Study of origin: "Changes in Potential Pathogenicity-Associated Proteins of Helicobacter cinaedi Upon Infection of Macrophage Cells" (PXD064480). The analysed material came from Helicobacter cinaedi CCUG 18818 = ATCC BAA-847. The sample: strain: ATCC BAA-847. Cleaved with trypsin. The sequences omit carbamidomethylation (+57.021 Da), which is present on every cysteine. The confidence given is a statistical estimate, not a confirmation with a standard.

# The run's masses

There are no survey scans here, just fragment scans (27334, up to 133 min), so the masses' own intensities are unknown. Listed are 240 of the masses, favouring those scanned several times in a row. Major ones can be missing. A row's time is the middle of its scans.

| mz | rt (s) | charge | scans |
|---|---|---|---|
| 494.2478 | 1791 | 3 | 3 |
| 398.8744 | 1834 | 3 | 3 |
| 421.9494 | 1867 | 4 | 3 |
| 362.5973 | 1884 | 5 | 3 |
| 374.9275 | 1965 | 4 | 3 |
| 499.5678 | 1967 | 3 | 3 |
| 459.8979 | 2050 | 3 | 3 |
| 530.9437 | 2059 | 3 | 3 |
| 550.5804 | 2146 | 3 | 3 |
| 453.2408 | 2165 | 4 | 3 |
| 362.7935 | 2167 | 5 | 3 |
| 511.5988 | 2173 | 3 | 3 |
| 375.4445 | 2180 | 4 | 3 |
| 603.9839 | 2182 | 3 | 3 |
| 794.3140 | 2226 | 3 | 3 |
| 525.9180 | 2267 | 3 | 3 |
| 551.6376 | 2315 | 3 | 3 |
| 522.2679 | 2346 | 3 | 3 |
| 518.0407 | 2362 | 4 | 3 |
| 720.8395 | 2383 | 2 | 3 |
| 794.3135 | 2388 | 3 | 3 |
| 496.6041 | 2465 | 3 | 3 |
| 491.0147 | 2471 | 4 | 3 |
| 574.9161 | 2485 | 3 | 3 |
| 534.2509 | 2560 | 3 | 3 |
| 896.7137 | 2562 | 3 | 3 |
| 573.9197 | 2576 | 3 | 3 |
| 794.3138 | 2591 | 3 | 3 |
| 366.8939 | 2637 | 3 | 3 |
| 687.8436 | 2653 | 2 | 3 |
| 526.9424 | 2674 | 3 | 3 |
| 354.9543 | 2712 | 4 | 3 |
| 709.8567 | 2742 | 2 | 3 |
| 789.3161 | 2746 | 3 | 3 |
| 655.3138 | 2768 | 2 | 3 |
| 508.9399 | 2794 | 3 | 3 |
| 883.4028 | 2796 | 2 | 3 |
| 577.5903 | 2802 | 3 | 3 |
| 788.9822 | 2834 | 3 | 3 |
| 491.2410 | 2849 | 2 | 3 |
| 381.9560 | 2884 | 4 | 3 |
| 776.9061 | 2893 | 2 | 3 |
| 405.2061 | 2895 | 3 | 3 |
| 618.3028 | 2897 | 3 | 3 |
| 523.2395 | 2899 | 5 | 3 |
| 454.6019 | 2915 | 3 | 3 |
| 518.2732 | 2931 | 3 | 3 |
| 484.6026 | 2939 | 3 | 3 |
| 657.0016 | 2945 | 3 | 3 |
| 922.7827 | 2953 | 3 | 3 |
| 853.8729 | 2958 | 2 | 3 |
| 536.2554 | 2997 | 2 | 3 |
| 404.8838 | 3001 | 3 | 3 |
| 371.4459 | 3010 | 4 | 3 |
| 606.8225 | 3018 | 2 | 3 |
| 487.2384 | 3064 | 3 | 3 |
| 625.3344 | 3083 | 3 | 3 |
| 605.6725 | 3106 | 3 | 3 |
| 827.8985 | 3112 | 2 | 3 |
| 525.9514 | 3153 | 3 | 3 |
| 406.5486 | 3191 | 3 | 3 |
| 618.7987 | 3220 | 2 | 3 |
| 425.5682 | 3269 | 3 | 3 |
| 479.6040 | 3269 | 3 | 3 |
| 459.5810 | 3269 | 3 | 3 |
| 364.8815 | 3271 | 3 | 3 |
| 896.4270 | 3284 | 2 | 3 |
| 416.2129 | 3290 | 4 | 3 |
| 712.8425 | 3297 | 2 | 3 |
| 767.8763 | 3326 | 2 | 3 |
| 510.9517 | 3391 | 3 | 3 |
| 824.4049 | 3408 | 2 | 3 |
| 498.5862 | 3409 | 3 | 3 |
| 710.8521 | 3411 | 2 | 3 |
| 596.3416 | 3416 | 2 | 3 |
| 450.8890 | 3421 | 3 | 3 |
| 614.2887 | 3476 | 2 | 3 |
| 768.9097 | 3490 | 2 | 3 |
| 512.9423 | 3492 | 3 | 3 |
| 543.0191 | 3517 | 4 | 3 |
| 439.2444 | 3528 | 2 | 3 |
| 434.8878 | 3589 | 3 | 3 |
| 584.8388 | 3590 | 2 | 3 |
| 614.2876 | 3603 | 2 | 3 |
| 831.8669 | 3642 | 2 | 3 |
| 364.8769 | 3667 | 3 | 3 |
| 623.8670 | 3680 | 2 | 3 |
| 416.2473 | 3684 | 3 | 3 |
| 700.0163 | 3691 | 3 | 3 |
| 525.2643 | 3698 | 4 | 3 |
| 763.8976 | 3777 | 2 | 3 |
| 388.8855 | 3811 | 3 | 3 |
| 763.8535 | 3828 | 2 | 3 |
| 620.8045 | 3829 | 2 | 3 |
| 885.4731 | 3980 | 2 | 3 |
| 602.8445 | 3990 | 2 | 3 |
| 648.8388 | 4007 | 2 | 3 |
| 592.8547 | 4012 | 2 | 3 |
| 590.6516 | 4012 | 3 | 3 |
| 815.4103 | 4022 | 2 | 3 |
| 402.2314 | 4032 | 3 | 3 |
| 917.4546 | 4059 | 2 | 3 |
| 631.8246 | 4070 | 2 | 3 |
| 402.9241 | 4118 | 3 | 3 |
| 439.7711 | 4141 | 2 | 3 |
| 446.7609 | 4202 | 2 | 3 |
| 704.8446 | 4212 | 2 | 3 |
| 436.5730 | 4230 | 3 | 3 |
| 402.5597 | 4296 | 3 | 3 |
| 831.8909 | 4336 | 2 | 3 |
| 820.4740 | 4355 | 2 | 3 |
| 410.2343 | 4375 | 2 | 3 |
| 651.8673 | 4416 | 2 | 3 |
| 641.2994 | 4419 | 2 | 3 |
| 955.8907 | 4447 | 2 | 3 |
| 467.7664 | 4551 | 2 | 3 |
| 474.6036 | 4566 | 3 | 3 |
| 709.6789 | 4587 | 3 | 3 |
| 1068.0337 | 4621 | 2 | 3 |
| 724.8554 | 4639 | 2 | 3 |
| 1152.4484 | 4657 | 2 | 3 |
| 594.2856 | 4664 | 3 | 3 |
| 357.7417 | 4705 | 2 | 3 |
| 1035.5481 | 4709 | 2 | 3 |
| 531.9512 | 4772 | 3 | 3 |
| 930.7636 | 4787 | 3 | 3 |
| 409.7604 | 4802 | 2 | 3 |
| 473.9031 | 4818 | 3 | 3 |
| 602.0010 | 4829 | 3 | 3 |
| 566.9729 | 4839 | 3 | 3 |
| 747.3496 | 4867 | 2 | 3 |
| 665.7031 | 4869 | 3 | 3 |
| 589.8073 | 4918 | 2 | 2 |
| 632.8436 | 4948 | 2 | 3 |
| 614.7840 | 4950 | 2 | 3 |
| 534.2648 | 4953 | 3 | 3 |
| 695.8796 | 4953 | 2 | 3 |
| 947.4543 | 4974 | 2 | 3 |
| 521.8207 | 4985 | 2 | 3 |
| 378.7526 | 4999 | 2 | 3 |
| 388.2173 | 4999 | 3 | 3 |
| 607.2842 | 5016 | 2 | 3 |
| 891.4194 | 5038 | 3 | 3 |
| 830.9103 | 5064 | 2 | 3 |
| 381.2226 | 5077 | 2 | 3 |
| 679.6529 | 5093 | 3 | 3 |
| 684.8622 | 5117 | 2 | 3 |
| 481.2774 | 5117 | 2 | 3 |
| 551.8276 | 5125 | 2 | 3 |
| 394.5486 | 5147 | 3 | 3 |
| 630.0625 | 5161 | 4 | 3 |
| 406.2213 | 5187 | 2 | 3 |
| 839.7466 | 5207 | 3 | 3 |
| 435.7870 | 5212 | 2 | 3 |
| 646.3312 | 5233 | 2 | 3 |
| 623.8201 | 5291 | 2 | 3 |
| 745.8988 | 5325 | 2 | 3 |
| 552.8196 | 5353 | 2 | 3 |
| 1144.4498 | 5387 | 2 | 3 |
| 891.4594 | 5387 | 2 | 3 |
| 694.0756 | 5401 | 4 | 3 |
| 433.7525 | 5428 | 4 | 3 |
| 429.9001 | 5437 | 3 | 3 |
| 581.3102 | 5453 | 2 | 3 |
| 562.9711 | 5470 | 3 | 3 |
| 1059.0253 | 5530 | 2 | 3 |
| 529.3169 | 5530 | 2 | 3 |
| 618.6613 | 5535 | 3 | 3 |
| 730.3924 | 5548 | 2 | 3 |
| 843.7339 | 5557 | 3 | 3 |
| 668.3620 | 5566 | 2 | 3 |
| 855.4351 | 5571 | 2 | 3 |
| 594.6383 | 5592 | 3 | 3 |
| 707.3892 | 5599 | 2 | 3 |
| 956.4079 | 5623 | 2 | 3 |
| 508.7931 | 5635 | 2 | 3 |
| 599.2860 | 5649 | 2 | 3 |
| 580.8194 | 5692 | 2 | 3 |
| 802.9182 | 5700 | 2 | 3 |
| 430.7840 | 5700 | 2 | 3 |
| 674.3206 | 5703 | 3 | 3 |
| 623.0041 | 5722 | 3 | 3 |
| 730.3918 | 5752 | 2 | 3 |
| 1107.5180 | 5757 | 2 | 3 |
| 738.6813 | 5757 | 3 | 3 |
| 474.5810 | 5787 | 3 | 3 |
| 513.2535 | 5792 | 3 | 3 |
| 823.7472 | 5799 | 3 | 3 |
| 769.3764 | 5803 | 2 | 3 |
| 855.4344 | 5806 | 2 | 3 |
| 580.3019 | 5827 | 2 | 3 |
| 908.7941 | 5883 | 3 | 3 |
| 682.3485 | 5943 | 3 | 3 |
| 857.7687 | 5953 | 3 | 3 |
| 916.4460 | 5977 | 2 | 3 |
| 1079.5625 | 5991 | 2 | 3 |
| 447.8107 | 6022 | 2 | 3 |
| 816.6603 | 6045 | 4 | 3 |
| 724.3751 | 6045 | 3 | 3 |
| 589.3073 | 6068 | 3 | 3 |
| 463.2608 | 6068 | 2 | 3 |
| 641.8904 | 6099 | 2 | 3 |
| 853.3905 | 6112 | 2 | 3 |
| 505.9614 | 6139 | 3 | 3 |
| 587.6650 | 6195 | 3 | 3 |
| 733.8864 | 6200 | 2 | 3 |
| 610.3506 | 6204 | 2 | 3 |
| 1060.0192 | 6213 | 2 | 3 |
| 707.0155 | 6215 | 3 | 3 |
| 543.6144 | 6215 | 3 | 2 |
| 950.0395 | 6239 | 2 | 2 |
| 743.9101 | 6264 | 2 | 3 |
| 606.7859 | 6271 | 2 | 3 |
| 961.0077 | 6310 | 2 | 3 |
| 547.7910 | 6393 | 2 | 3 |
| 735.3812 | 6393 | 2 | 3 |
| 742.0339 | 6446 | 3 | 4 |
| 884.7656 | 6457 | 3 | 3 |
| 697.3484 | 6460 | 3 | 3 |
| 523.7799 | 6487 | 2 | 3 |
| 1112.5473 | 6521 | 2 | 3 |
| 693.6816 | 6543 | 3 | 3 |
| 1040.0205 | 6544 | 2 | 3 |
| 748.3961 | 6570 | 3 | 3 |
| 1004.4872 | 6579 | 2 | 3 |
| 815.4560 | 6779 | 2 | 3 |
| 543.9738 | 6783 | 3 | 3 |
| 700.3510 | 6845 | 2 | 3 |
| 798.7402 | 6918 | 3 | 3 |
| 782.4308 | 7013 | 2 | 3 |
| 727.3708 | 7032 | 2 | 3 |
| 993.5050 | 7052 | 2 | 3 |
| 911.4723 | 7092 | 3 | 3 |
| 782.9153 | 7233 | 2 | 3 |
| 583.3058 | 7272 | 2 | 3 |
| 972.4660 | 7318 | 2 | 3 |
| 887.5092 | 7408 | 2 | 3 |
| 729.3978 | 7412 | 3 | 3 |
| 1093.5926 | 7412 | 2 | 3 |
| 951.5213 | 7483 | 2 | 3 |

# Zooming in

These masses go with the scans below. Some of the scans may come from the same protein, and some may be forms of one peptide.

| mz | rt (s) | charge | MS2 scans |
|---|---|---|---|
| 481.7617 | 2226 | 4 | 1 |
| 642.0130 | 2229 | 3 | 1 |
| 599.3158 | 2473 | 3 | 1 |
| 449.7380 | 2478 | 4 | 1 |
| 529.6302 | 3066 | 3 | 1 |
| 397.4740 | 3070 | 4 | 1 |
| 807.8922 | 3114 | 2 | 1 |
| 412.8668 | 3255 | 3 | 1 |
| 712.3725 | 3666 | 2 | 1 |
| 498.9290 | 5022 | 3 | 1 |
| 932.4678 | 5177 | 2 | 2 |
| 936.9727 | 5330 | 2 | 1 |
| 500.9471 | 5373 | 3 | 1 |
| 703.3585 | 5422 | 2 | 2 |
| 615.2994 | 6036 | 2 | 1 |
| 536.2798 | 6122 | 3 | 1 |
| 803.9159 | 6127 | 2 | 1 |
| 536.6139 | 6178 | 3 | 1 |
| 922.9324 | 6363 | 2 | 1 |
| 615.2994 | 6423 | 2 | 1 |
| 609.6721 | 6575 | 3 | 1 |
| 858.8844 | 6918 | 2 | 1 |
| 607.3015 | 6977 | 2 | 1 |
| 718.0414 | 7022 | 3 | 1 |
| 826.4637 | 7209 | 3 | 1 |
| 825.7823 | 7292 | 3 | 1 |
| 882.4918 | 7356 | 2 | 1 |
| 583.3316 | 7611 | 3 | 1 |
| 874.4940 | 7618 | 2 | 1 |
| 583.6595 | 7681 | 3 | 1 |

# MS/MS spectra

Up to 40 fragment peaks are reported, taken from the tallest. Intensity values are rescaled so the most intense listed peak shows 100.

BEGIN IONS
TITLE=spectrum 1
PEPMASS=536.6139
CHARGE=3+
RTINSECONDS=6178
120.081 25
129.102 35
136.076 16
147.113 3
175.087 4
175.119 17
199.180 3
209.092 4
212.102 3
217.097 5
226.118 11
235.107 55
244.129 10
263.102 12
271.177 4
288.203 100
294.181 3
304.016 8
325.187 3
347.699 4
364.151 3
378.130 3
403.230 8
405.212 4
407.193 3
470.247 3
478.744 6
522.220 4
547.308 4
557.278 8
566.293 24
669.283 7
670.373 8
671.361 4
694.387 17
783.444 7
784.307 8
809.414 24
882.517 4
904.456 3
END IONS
What each peak is: y(1) 175.119, y(4) 470.247, y(5) 557.278, y(7) 783.444, y(8) 882.517, b(2) 263.102, a(2) 235.107, int(AYE) 364.151, imm F 120.081, imm Y 136.076
Proposed sequence: FDVAYEVIISSAHR at M+1
Certainty: 0.95
From: N5-carboxyaminoimidazole ribonucleotide mutase (purE, A0AAI8MLA5)

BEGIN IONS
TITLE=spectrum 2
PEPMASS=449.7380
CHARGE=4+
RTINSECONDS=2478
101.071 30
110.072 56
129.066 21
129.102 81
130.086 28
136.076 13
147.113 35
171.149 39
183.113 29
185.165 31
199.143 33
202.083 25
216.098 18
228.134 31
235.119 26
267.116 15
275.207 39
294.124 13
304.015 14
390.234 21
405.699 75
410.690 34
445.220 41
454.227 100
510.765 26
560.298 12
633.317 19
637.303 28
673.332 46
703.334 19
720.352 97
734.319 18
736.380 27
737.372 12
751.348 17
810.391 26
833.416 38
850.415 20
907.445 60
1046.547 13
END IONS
What each peak is: y(1) 147.113, y(2) 275.207, y(3) 390.234, y(5) 633.317, y(6) 720.352, y(9) 1046.547, b(2) 228.134, b(6) 637.303, y(1)-18 129.102, y(1)-17 130.086, y(15)-17^2 833.416, imm H 110.072
Proposed sequence: INSNAHINVLSNEDKK
Certainty: 0.99
From: Uncharacterized protein (HCBAA847_1159, A0AAI8QG85)

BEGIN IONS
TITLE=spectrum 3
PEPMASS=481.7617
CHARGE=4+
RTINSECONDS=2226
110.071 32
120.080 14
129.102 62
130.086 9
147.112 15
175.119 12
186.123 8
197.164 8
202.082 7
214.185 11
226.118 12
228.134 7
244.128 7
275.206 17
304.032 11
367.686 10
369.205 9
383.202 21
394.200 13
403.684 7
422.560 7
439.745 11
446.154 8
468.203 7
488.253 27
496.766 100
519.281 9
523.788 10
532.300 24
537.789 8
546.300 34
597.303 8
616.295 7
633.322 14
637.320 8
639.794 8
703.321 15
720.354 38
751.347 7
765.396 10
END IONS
Compared with scan 2, this peptide measures about 128.09 Da heavier. Recurring here: that scan's y(1), y(2), y(5) and y(6). Shifted by that mass: that scan's b(6) to 765.396 (b(7) here).
What each peak is: y(1) 147.112, y(2) 275.206, y(4) 519.281, y(5) 633.322, y(6) 720.354, b(7) 765.396, b(7)^2 383.202, b(8)^2 439.745, b(9)^2 496.766, b(10)^2 546.300, y(1)-18 129.102, y(1)-17 130.086, y(5)-17 616.295, y(6)-17 703.321, b(9)-17^2 488.253, b(10)-17^2 537.789, int(NS) 202.082, int(IN) 228.134, int(DK) 244.128, int(SNED) 446.154, imm H 110.071
Proposed sequence: KINSNAHINVLSNEDKK
Certainty: 0.99
From: Uncharacterized protein (HCBAA847_1159, A0AAI8QG85)

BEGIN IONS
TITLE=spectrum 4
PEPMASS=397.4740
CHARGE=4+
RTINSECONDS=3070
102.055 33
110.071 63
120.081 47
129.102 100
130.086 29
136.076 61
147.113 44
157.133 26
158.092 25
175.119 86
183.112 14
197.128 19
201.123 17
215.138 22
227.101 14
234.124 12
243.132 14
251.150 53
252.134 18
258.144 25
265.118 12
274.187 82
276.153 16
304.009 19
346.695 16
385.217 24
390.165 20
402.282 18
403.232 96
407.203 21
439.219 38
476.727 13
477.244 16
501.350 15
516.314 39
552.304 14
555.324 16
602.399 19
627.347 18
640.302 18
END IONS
What each peak is: y(1) 175.119, y(2) 274.187, y(3) 403.232, y(4) 516.314, y(1)-17 158.092, y(3)-18 385.217, y(5)-18 627.347, b(2)-17 183.112, imm E 102.055
Proposed sequence: AKKVELDSAEIEVR
Certainty: 0.90
From: N5-carboxyaminoimidazole ribonucleotide mutase (purE, A0AAI8MLA5)

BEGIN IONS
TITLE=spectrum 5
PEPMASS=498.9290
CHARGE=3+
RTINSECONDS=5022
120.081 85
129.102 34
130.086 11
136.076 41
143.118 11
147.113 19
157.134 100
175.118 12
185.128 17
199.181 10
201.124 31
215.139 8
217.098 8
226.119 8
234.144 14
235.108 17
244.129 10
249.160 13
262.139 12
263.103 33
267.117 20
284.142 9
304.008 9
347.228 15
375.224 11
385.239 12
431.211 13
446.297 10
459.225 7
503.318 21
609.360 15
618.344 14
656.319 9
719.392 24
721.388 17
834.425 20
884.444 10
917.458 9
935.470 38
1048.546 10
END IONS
What each peak is: -
Proposed sequence: unidentified

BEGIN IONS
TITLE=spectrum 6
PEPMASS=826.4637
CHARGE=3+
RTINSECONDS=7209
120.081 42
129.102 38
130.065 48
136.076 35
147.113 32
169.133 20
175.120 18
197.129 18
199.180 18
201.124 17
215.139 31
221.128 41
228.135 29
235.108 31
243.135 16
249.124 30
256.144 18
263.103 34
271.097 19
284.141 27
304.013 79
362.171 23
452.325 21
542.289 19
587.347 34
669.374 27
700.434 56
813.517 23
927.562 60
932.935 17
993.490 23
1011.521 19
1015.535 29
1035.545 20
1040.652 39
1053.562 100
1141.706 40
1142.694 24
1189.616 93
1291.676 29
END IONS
What each peak is: y(1) 147.113, y(5) 587.347, y(6) 700.434, y(7) 813.517, y(8) 927.562, y(9) 1040.652, y(10) 1141.706, b(4) 452.325, b(10) 1053.562, y(1)-18 129.102, b(10)-18 1035.545
Proposed sequence: KPLIIDSN(deam)GNPWTINLIQQALK
Certainty: 0.65
Alternatives: KPLIIDSNGN(deam)PWTINLIQQALK (prob. 0.20)
These differ only in where the modification sits.
From: Uncharacterized protein (HCBAA847_1159, A0AAI8QG85)

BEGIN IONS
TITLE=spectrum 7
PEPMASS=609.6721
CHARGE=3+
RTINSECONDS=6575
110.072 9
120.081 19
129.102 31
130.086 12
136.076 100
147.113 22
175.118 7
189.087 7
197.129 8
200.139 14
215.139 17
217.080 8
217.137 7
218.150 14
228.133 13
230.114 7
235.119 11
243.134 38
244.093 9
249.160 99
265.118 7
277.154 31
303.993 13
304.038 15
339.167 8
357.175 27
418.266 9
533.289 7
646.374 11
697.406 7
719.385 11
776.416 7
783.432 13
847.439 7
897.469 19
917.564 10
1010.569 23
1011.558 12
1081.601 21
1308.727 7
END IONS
What each peak is: y(1) 147.113, y(2) 218.150, y(4) 418.266, y(5) 533.289, y(6) 646.374, y(7) 783.432, y(8) 897.469, y(9) 1010.569, y(10) 1081.601, y(12) 1308.727, y(13)^2 719.385, b(2) 277.154, y(1)-18 129.102, y(1)-17 130.086, y(2)-18 200.139, a(2) 249.160, int(IE-28) 215.139, int(NL) 228.133, int(IE) 243.134, int(EN) 244.093, int(IEN-18) 339.167, int(IEN) 357.175, imm H 110.072, imm Y 136.076
Proposed sequence: LYIENLAINHIDSLAK
Certainty: 0.99
From: Uncharacterized protein (HCBAA847_1159, A0AAI8QG85)

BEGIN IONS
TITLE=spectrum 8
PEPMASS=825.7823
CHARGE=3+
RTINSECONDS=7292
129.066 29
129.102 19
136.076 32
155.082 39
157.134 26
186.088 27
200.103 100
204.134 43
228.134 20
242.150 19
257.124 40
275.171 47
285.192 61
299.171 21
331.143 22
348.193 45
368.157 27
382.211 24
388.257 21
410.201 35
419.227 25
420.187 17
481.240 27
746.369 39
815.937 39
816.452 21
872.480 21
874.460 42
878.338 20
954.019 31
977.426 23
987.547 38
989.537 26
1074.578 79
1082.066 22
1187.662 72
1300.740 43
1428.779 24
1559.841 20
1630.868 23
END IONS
What each peak is: y(2) 204.134, y(3) 275.171, y(4) 388.257, y(7) 746.369, y(8) 874.460, y(9) 987.547, y(10) 1074.578, y(11) 1187.662, y(12) 1300.740, y(14) 1559.841, y(15) 1630.868, y(15)^2 815.937, y(16)^2 872.480, y(17)^2 954.019, y(18)^2 989.537, y(20)^2 1082.066, b(2) 129.066, b(3) 200.103, y(1)-18 129.102, b(5)-17 410.201, b(6)-17 481.240, int(NA) 186.088, int(IN) 228.134, int(QI) 242.150, int(NAA) 257.124, int(AIN) 299.171, int(AMQ) 331.143, int(AYL) 348.193, int(AAYL) 419.227, int(NAAY) 420.187, imm Y 136.076
Proposed sequence: AGAINAAYLAMQILSLKNDELAGK
Certainty: 0.99
From: N5-carboxyaminoimidazole ribonucleotide mutase (purE, A0AAI8MLA5)

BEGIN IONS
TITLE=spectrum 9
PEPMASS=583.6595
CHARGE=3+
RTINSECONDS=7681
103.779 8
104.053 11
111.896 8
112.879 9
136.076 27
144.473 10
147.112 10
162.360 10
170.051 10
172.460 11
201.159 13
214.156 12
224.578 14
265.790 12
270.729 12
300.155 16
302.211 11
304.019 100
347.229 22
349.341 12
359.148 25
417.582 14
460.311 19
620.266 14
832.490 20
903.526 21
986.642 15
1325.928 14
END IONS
What each peak is: y(1) 147.112, y(3) 347.229, y(4) 460.311, y(7) 832.490, y(8) 903.526, int(AIN(deam)) 300.155, imm M 104.053, imm Y 136.076
Proposed sequence: AGAIN(deam)AAYLAMQILSLK
Certainty: 0.85
From: N5-carboxyaminoimidazole ribonucleotide mutase (purE, A0AAI8MLA5)

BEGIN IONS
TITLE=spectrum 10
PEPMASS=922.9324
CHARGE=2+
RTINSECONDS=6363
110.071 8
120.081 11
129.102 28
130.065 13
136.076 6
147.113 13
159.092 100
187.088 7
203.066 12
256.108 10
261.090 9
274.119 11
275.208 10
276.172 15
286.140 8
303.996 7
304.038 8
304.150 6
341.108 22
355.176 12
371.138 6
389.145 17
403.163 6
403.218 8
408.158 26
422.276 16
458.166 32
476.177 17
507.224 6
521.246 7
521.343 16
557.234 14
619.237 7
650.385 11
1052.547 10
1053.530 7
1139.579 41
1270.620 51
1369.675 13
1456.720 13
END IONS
What each peak is: y(1) 147.113, y(2) 275.208, y(3) 422.276, y(4) 521.343, y(5) 650.385, y(8) 1052.547, y(9) 1139.579, y(10) 1270.620, y(11) 1369.675, y(12) 1456.720, b(2) 203.066, b(3) 389.145, b(4) 476.177, y(1)-18 129.102, b(3)-18 371.138, b(4)-18 458.166, b(5)-18 557.234, int(WS-18) 256.108, int(WS) 274.119, int(FK) 276.172, int(ECI) 403.163, imm F 120.081, imm W 159.092
Proposed sequence: SDWSVMSECIEVFKK
Certainty: 0.99
From: N5-carboxyaminoimidazole ribonucleotide mutase (purE, A0AAI8MLA5)

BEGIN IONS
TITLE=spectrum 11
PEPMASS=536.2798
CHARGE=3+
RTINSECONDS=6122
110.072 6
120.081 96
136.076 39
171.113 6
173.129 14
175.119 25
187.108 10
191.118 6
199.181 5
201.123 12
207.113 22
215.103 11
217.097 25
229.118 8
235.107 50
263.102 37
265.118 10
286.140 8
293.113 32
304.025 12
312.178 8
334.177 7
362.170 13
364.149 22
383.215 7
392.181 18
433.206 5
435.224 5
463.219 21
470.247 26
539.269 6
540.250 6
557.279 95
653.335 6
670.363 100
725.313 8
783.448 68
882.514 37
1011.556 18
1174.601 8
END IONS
What each peak is: y(1) 175.119, y(2) 312.178, y(3) 383.215, y(4) 470.247, y(5) 557.279, y(6) 670.363, y(7) 783.448, y(8) 882.514, y(9) 1011.556, b(2) 263.102, b(3) 362.170, b(4) 433.206, b(6) 725.313, y(5)-18 539.269, y(5)-17 540.250, y(6)-17 653.335, a(2) 235.107, a(3) 334.177, int(VA) 171.113, int(IS-28) 173.129, int(DV-28) 187.108, int(IS) 201.123, int(DV) 215.103, int(EV) 229.118, int(YE-28) 265.118, int(DVA) 286.140, int(YE) 293.113, int(AYE) 364.149, int(YEV) 392.181, int(VAYE) 463.219, imm H 110.072, imm F 120.081, imm Y 136.076
Proposed sequence: FDVAYEVIISSAHR
Certainty: 0.99
From: N5-carboxyaminoimidazole ribonucleotide mutase (purE, A0AAI8MLA5)

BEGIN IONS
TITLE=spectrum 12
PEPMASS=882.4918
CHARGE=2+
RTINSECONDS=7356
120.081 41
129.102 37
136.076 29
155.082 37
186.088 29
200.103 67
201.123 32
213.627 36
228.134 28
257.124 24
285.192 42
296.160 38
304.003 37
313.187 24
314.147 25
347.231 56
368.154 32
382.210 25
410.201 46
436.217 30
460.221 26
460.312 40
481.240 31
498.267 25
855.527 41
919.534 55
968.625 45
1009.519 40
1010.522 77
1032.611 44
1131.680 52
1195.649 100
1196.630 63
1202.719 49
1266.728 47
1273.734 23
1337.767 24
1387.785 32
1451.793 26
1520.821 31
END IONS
What each peak is: y(3) 347.231, y(4) 460.312, y(8) 919.534, y(9) 1032.611, y(13) 1451.793, b(3) 200.103, b(4) 313.187, b(6) 498.267, y(1)-18 129.102, y(8)-64 855.527, y(10)-64 1131.680, y(11)-64 1202.719, y(13)-64 1387.785, b(5)-17 410.201, b(6)-17 481.240, a(4) 285.192, int(NAA) 257.124, int(LAM(ox)Q) 460.221, imm Y 136.076
Proposed sequence: AGAINAAYLAM(ox)QILSLK
Certainty: 0.99
From: N5-carboxyaminoimidazole ribonucleotide mutase (purE, A0AAI8MLA5)

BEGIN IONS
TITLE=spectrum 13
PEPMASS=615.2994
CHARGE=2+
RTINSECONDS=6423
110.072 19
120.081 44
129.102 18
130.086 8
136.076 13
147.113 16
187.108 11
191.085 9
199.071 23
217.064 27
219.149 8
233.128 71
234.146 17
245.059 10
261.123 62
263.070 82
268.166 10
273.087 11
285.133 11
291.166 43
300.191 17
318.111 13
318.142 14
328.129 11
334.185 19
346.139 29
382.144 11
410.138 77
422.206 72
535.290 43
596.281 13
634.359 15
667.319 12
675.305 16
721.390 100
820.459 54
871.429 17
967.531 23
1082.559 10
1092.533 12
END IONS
What each peak is: y(1) 147.113, y(2) 234.146, y(3) 291.166, y(4) 422.206, y(5) 535.290, y(6) 634.359, y(7) 721.390, y(8) 820.459, y(9) 967.531, y(10) 1082.559, b(2) 263.070, b(3) 410.138, y(1)-18 129.102, y(1)-17 130.086, b(2)-64 199.071, b(2)-18 245.059, b(3)-64 346.139, a(3) 382.144, int(VS) 187.108, int(SVI) 300.191, imm F 120.081
Proposed sequence: M(ox)DFVSVIMGSK
Certainty: 0.99
From: N5-carboxyaminoimidazole ribonucleotide mutase (purE, A0AAI8MLA5)

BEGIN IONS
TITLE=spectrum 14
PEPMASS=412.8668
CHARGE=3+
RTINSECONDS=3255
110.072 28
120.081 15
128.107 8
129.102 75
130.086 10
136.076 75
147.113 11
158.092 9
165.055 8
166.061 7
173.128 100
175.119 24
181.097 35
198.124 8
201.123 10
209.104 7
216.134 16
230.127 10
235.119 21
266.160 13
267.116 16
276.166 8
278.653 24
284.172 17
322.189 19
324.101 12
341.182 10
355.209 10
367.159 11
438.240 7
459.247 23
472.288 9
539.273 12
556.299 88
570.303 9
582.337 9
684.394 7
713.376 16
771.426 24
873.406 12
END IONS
What each peak is: y(1) 147.113, y(2) 284.172, y(3) 355.209, y(5) 582.337, y(6) 713.376, y(7) 873.406, b(2) 201.123, y(1)-18 129.102, y(1)-17 130.086, y(2)-18 266.160, a(2) 173.128, int(LAH) 322.189, imm H 110.072, imm Y 136.076
Proposed sequence: SIYCMNLAHK
Certainty: 0.99
From: Uncharacterized protein (HCBAA847_1159, A0AAI8QG85)

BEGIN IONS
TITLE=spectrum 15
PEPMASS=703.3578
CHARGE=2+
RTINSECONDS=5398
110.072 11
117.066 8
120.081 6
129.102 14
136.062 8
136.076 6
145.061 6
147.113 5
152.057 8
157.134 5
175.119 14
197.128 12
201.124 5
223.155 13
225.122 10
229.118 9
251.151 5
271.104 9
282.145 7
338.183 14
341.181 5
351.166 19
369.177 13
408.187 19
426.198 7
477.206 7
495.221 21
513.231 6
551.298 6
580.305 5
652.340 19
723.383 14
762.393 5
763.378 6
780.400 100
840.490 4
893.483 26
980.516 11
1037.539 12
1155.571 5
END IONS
What each peak is: y(1) 175.119, y(2) 338.183, y(4) 551.298, y(5) 652.340, y(6) 723.383, y(7) 780.400, y(8) 893.483, y(9) 980.516, y(10) 1037.539, b(2) 225.122, b(3) 282.145, b(4) 369.177, b(5) 426.198, b(6) 513.231, y(7)-18 762.393, y(7)-17 763.378, b(4)-18 351.166, b(5)-18 408.187, b(6)-18 495.221, a(2) 197.128, a(4) 341.181, int(GS-28) 117.066, int(GS) 145.061, int(SI) 201.124, imm Y 136.076
Proposed sequence: (pyro)-QIGSGSIGATNVYR
Certainty: 0.99
From: Glycerol-3-phosphate acyltransferase (plsY, A0AAI8QG72)

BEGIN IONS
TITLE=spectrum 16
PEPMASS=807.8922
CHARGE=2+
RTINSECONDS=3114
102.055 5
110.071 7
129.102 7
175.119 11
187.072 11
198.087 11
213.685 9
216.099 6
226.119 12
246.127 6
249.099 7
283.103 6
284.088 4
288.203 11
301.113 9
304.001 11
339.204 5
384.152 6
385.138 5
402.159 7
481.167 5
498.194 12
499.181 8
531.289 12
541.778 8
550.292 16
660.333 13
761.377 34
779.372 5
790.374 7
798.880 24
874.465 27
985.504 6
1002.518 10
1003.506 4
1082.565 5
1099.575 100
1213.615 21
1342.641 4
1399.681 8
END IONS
What each peak is: y(1) 175.119, y(2) 288.203, y(4) 531.289, y(5) 660.333, y(6) 761.377, y(7) 874.465, y(8) 1002.518, y(9) 1099.575, y(9)^2 550.292, y(10) 1213.615, y(11) 1342.641, y(12) 1399.681, b(2) 216.099, b(4) 402.159, y(8)-17 985.504, y(9)-17^2 541.778, b(2)-18 198.087, b(4)-18 384.152, b(4)-17 385.138, b(5)-18 498.194, b(5)-17 499.181, precursor-18^2 798.880, int(GE) 187.072, int(PQ) 226.119, int(GEN-18) 283.103, int(GEN) 301.113, int(PQL) 339.204, imm E 102.055
Proposed sequence: QSGENPQLTENEIR
Certainty: 0.99
From: Uncharacterized protein (HCBAA847_1159, A0AAI8QG85)

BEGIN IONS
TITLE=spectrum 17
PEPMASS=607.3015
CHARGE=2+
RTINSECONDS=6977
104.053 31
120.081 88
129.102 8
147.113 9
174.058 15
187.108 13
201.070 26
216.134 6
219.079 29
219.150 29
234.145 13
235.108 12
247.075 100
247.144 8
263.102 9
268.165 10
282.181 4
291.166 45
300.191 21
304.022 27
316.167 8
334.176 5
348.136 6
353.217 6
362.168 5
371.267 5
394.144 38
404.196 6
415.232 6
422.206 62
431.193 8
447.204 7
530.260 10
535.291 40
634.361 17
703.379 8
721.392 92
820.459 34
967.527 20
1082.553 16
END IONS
Against scan 13, the neutral mass is about 16.00 Da lighter. The peaks in common include scan 13's y(3), y(4), y(5), y(6), y(7), y(8), y(9) and y(10). Moved by the same mass: scan 13's b(2) to 247.075, b(3) to 394.144.
What each peak is: y(1) 147.113, y(2) 234.145, y(3) 291.166, y(4) 422.206, y(5) 535.291, y(6) 634.361, y(7) 721.392, y(8) 820.459, y(9) 967.527, y(10) 1082.553, b(2) 247.075, b(3) 394.144, y(1)-18 129.102, y(2)-18 216.134, y(4)-18 404.196, y(7)-18 703.379, a(2) 219.079, int(VS) 187.108, int(FV-28) 219.150, int(DF-28) 235.108, int(FV) 247.144, int(DF) 263.102, int(SVI-18) 282.181, int(SVI) 300.191, int(FVS-18) 316.167, int(FVS) 334.176, int(DFV) 362.168, imm M 104.053, imm F 120.081
Proposed sequence: MDFVSVIMGSK
Certainty: 0.99
From: N5-carboxyaminoimidazole ribonucleotide mutase (purE, A0AAI8MLA5)

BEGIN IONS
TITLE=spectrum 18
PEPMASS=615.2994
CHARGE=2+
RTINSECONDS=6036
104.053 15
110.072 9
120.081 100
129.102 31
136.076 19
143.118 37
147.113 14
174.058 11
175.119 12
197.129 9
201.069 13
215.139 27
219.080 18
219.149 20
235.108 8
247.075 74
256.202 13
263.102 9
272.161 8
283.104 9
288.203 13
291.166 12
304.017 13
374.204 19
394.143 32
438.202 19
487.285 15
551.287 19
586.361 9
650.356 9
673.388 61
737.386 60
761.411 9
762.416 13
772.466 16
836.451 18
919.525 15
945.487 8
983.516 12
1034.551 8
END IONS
Relative to scan 17, this peptide measures about 16.00 Da heavier. The peaks in common include scan 17's b(2), b(3), y(1) and y(3). Shifted by that mass: that scan's y(4) to 438.202, y(5) to 551.287, y(6) to 650.356, y(7) to 737.386, y(8) to 836.451.
What each peak is: y(1) 147.113, y(3) 291.166, y(4) 438.202, y(5) 551.287, y(6) 650.356, y(7) 737.386, y(8) 836.451, y(9) 983.516, b(2) 247.075, b(3) 394.143, y(1)-18 129.102, y(4)-64 374.204, y(5)-64 487.285, y(7)-64 673.388, y(9)-64 919.525, y(10)-64 1034.551, a(2) 219.080, int(DF-28) 235.108, int(DF) 263.102, imm M 104.053, imm F 120.081
Proposed sequence: MDFVSVIM(ox)GSK
Certainty: 0.99
From: N5-carboxyaminoimidazole ribonucleotide mutase (purE, A0AAI8MLA5)

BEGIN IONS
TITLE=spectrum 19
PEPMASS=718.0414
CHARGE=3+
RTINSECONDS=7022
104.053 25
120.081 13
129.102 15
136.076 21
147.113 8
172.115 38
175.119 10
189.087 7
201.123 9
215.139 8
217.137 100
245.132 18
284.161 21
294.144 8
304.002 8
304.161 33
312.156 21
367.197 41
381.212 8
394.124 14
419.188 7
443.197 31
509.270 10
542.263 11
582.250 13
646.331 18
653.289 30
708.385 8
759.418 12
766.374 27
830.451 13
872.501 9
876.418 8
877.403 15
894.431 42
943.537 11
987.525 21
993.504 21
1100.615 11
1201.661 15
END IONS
What each peak is: y(1) 147.113, y(3) 381.212, y(4) 509.270, y(5) 646.331, y(6) 759.418, y(7) 872.501, y(8) 987.525, y(9) 1100.615, y(10) 1201.661, b(2) 245.132, y(1)-18 129.102, a(2) 217.137, imm M 104.053, imm F 120.081, imm Y 136.076
Proposed sequence: MITSLYNQTLDILHQSFK
Certainty: 0.99
From: Uncharacterized protein (HCBAA847_1159, A0AAI8QG85)

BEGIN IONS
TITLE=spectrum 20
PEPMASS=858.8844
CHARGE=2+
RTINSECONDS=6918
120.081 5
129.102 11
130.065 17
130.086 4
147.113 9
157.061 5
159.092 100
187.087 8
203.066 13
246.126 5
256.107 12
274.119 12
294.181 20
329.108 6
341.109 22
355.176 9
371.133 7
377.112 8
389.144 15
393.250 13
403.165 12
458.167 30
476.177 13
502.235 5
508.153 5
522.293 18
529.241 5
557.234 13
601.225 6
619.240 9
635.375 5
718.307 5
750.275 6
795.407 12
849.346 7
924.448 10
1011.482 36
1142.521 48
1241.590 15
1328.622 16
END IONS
Against scan 10, the neutral mass is about 128.10 Da lighter. Shared peaks include scan 10's b(2), b(3), b(4) and y(1). Moved by the same mass: scan 10's y(3) to 294.181 (y(2) here), y(4) to 393.250 (y(3) here), y(5) to 522.293 (y(4) here), y(8) to 924.448 (y(7) here), y(9) to 1011.482 (y(8) here).
What each peak is: y(1) 147.113, y(2) 294.181, y(3) 393.250, y(4) 522.293, y(5) 635.375, y(6) 795.407, y(7) 924.448, y(8) 1011.482, y(9) 1142.521, y(10) 1241.590, y(11) 1328.622, b(2) 203.066, b(3) 389.144, b(4) 476.177, y(1)-18 129.102, y(1)-17 130.086, b(3)-18 371.133, b(4)-18 458.167, b(5)-18 557.234, int(WS-28) 246.126, int(WS-18) 256.107, int(WS) 274.119, int(SEC) 377.112, int(ECI) 403.165, int(CIEV) 502.235, int(MSEC) 508.153, imm F 120.081, imm W 159.092
Proposed sequence: SDWSVMSECIEVFK
Certainty: 0.99
From: N5-carboxyaminoimidazole ribonucleotide mutase (purE, A0AAI8MLA5)

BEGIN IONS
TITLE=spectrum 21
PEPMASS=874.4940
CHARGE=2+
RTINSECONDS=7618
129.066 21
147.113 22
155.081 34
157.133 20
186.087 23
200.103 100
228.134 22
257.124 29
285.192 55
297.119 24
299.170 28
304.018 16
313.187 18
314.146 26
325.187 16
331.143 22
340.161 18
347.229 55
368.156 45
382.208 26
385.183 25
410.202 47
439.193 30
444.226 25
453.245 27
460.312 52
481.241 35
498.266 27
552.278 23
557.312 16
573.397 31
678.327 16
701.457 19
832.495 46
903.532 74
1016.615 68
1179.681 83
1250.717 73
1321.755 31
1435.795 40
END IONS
Against scan 9, this peptide measures about 0.98 Da lighter. Recurring here: that scan's y(1), y(3), y(4), y(7) and y(8).
What each peak is: y(1) 147.113, y(3) 347.229, y(4) 460.312, y(5) 573.397, y(6) 701.457, y(7) 832.495, y(8) 903.532, y(9) 1016.615, y(10) 1179.681, y(11) 1250.717, y(12) 1321.755, y(13) 1435.795, b(2) 129.066, b(3) 200.103, b(4) 313.187, b(6) 498.266, b(5)-17 410.202, b(6)-17 481.241, b(7)-17 552.278, a(4) 285.192, int(NA) 186.087, int(IN) 228.134, int(NAA) 257.124, int(AIN) 299.170, int(AMQ) 331.143, int(LAMQ) 444.226
Proposed sequence: AGAINAAYLAMQILSLK
Certainty: 0.99
From: N5-carboxyaminoimidazole ribonucleotide mutase (purE, A0AAI8MLA5)

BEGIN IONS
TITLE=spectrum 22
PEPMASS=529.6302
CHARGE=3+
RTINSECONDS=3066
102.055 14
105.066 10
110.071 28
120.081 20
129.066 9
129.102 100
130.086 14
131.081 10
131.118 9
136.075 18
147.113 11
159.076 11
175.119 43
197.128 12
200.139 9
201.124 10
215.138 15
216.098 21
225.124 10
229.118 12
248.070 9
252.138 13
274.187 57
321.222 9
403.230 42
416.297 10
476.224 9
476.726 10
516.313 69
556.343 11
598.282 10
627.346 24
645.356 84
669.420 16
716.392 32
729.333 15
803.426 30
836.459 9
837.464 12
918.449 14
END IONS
The same neutral mass as scan 4, in a different charge state and at about the same time. Shared peaks include that scan's y(1), y(2), y(3) and y(4).
What each peak is: y(1) 175.119, y(2) 274.187, y(3) 403.230, y(4) 516.313, y(5) 645.356, y(6) 716.392, y(7) 803.426, y(8) 918.449, b(2) 200.139, b(5) 556.343, y(5)-18 627.346, int(SA-28) 131.081, int(SA) 159.076, int(VE-28) 201.124, int(VE) 229.118, imm E 102.055
Proposed sequence: AKKVELDSAEIEVR
Certainty: 0.98
From: N5-carboxyaminoimidazole ribonucleotide mutase (purE, A0AAI8MLA5)

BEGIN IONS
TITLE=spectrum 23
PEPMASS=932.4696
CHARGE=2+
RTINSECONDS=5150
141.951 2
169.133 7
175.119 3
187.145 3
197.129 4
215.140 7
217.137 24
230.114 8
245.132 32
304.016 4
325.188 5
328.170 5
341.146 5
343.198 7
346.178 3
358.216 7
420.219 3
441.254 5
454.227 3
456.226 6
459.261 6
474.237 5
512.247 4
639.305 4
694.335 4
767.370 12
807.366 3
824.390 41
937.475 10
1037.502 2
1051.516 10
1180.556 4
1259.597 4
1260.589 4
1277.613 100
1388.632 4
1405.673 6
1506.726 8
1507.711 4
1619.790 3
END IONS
What each peak is: -
Proposed sequence: unassigned

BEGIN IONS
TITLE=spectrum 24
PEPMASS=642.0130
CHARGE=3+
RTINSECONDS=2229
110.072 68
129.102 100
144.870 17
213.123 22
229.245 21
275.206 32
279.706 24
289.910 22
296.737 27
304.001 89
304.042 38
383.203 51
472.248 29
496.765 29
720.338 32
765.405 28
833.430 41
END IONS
The same neutral mass as scan 3, at another charge and at about the same time. The peaks in common include that scan's b(7), b(7)^2, b(9)^2, y(2) and y(6).
What each peak is: y(2) 275.206, y(6) 720.338, y(7) 833.430, b(7) 765.405, b(7)^2 383.203, b(9)^2 496.765, y(1)-18 129.102, imm H 110.072
Proposed sequence: KINSNAHINVLSNEDKK
Certainty: 0.90
From: Uncharacterized protein (HCBAA847_1159, A0AAI8QG85)

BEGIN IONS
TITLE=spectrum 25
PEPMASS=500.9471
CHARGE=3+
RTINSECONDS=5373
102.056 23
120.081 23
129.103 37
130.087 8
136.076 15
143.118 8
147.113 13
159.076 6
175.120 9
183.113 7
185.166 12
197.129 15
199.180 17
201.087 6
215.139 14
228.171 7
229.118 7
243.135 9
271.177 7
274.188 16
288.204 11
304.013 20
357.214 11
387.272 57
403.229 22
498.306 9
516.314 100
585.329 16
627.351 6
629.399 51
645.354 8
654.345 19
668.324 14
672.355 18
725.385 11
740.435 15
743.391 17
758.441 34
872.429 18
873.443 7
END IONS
What each peak is: y(2) 288.204, y(3) 387.272, y(4) 516.314, y(5) 629.399, y(6) 758.441, b(2) 228.171, b(3) 357.214, b(5) 585.329, b(6) 672.355, b(7) 743.391, b(8) 872.429, y(2)-17 271.177, y(4)-18 498.306, y(6)-18 740.435, b(6)-18 654.345, b(7)-18 725.385, int(SA) 159.076, int(AE) 201.087, int(EL-28) 215.139, int(VE) 229.118, int(EL) 243.135, imm E 102.056
Proposed sequence: KVELDSAEIEVRI
Certainty: 0.99
From: N5-carboxyaminoimidazole ribonucleotide mutase (purE, A0AAI8MLA5)

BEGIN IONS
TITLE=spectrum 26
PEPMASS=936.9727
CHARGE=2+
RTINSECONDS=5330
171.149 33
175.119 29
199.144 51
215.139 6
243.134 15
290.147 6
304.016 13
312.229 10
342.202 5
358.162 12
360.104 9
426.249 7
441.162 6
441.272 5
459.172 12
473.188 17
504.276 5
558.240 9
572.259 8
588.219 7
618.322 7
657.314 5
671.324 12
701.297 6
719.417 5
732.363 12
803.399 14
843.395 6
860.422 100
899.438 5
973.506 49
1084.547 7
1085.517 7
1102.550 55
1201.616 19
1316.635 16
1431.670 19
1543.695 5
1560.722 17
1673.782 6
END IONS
What each peak is: -
Proposed sequence: unassigned

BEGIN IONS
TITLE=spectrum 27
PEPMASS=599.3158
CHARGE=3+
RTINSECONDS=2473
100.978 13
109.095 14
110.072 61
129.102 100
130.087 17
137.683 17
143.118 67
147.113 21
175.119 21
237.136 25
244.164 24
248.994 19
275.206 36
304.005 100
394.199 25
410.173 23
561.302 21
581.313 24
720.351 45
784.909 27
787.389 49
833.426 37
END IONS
The same neutral mass as scan 2, at another charge and at about the same time. Shared peaks include that scan's y(1), y(2) and y(6).
What each peak is: y(1) 147.113, y(2) 275.206, y(6) 720.351, y(7) 833.426, y(14)^2 784.909, y(1)-18 129.102, y(1)-17 130.087, imm H 110.072
Proposed sequence: INSNAHINVLSNEDKK
Certainty: 0.90
From: Uncharacterized protein (HCBAA847_1159, A0AAI8QG85)

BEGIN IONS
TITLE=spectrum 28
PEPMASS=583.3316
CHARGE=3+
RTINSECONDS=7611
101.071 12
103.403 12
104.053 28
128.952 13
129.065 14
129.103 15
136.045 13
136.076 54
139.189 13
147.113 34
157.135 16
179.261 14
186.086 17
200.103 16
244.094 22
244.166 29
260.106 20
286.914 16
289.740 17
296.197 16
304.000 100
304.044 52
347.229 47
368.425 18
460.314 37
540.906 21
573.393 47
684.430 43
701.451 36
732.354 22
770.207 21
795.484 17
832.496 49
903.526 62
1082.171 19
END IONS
The same neutral mass as scan 21, in a different charge state and at about the same time. The peaks in common include that scan's b(3), y(1), y(3), y(4), y(5), y(6), y(7) and y(8).
What each peak is: y(1) 147.113, y(3) 347.229, y(4) 460.314, y(5) 573.393, y(6) 701.451, y(7) 832.496, y(8) 903.526, b(2) 129.065, b(3) 200.103, b(8) 732.354, y(1)-18 129.103, y(6)-17 684.430, a(2) 101.071, int(NA) 186.086, int(MQ) 260.106, imm M 104.053, imm Y 136.076
Proposed sequence: AGAINAAYLAMQILSLK
Certainty: 0.99
From: N5-carboxyaminoimidazole ribonucleotide mutase (purE, A0AAI8MLA5)

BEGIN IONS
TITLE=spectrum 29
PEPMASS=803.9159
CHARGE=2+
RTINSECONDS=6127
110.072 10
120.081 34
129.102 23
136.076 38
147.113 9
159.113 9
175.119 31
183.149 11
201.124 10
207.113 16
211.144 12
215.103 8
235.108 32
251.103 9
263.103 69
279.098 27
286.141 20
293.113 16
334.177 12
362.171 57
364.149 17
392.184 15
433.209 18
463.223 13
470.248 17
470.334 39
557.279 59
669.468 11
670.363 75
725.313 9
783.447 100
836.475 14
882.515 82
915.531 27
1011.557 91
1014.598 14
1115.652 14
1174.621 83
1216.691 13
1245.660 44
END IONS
The same neutral mass as scan 11, in a different charge state and at about the same time. The peaks in common include scan 11's b(6), y(1), y(4), y(5), y(6), y(7), y(8) and y(9).
What each peak is: y(1) 175.119, y(4) 470.248, y(5) 557.279, y(6) 670.363, y(7) 783.447, y(8) 882.515, y(9) 1011.557, y(10) 1174.621, y(11) 1245.660, b(2) 263.103, b(3) 362.171, b(4) 433.209, b(6) 725.313, a(2) 235.108, a(3) 334.177, int(IS) 201.124, int(DV) 215.103, int(DVA) 286.141, int(YE) 293.113, int(AYE) 364.149, int(YEV) 392.184, imm H 110.072, imm F 120.081, imm Y 136.076
Proposed sequence: FDVAYEVIISSAHR
Certainty: 0.99
From: N5-carboxyaminoimidazole ribonucleotide mutase (purE, A0AAI8MLA5)

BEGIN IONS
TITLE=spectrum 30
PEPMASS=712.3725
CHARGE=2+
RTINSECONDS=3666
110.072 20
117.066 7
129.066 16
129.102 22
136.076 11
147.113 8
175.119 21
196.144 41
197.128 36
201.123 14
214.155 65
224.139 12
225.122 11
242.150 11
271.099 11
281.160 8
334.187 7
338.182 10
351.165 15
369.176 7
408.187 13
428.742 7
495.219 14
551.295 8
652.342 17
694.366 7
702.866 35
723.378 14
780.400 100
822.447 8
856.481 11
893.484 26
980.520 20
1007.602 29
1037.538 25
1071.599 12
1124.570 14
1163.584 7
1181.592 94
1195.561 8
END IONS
What each peak is: y(1) 175.119, y(2) 338.182, y(4) 551.295, y(5) 652.342, y(6) 723.378, y(7) 780.400, y(8) 893.484, y(9) 980.520, y(10) 1037.538, y(11) 1124.570, y(12) 1181.592, b(2) 242.150, y(12)-18 1163.584, b(2)-18 224.139, b(2)-17 225.122, b(3)-18 281.160, b(4)-17 369.176, a(2) 214.155, precursor-18^2 702.866, int(GA) 129.066, int(SI) 201.123, imm Y 136.076
Proposed sequence: QIGSGSIGATNVYR at M+1
Certainty: 0.99
From: Glycerol-3-phosphate acyltransferase (plsY, A0AAI8QG72)

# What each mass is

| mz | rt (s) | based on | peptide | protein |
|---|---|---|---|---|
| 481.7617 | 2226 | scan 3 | KINSNAHINVLSNEDKK | Uncharacterized protein (A0AAI8QG85) |
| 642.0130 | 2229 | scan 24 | KINSNAHINVLSNEDKK | Uncharacterized protein (A0AAI8QG85) |
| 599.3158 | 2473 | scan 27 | INSNAHINVLSNEDKK | Uncharacterized protein (A0AAI8QG85) |
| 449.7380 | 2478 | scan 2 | INSNAHINVLSNEDKK | Uncharacterized protein (A0AAI8QG85) |
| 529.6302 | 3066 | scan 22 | AKKVELDSAEIEVR | purE |
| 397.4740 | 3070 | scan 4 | AKKVELDSAEIEVR | purE |
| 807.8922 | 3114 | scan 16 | QSGENPQLTENEIR | Uncharacterized protein (A0AAI8QG85) |
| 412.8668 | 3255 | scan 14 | SIYCMNLAHK | Uncharacterized protein (A0AAI8QG85) |
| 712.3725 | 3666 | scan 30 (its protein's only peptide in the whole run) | QIGSGSIGATNVYR at M+1 | plsY (rests on one peptide) |
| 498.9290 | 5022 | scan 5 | unknown | - |
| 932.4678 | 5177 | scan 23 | unknown | - |
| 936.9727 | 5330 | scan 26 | unknown | - |
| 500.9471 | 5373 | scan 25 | KVELDSAEIEVRI | purE |
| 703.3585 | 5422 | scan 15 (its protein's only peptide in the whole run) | (pyro)-QIGSGSIGATNVYR | plsY (rests on one peptide) |
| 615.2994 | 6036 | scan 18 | MDFVSVIM(ox)GSK | purE |
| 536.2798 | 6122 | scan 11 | FDVAYEVIISSAHR | purE |
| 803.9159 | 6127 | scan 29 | FDVAYEVIISSAHR | purE |
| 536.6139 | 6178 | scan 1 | FDVAYEVIISSAHR at M+1 | purE |
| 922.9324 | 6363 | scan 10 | SDWSVMSECIEVFKK | purE |
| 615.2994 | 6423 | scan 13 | M(ox)DFVSVIMGSK | purE |
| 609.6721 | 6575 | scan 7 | LYIENLAINHIDSLAK | Uncharacterized protein (A0AAI8QG85) |
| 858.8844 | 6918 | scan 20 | SDWSVMSECIEVFK | purE |
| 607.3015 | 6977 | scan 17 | MDFVSVIMGSK | purE |
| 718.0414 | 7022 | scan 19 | MITSLYNQTLDILHQSFK | Uncharacterized protein (A0AAI8QG85) |
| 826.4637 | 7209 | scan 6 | KPLIIDSN(deam)GNPWTINLIQQALK (site uncertain) | Uncharacterized protein (A0AAI8QG85) |
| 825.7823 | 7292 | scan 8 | AGAINAAYLAMQILSLKNDELAGK | purE |
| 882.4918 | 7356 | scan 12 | AGAINAAYLAM(ox)QILSLK | purE |
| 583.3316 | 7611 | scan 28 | AGAINAAYLAMQILSLK | purE |
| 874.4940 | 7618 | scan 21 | AGAINAAYLAMQILSLK | purE |
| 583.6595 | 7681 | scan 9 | AGAIN(deam)AAYLAMQILSLK | purE |

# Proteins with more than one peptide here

- Scans 1, 4, 8, 9, 10, 11, 12, 13, 17, 18, 20, 21, 22, 25, 28 and 29: 8 peptides of N5-carboxyaminoimidazole ribonucleotide mutase (purE, A0AAI8MLA5). These scans cover residues 1-40, 118-141 and 150-164 of its 164 residues.
- Scans 2, 3, 6, 7, 14, 16, 19, 24 and 27: 7 peptides of Uncharacterized protein (HCBAA847_1159, A0AAI8QG85). These scans cover residues 1-18, 40-53, 183-199, 250-275 and 320-341 of its 493 residues.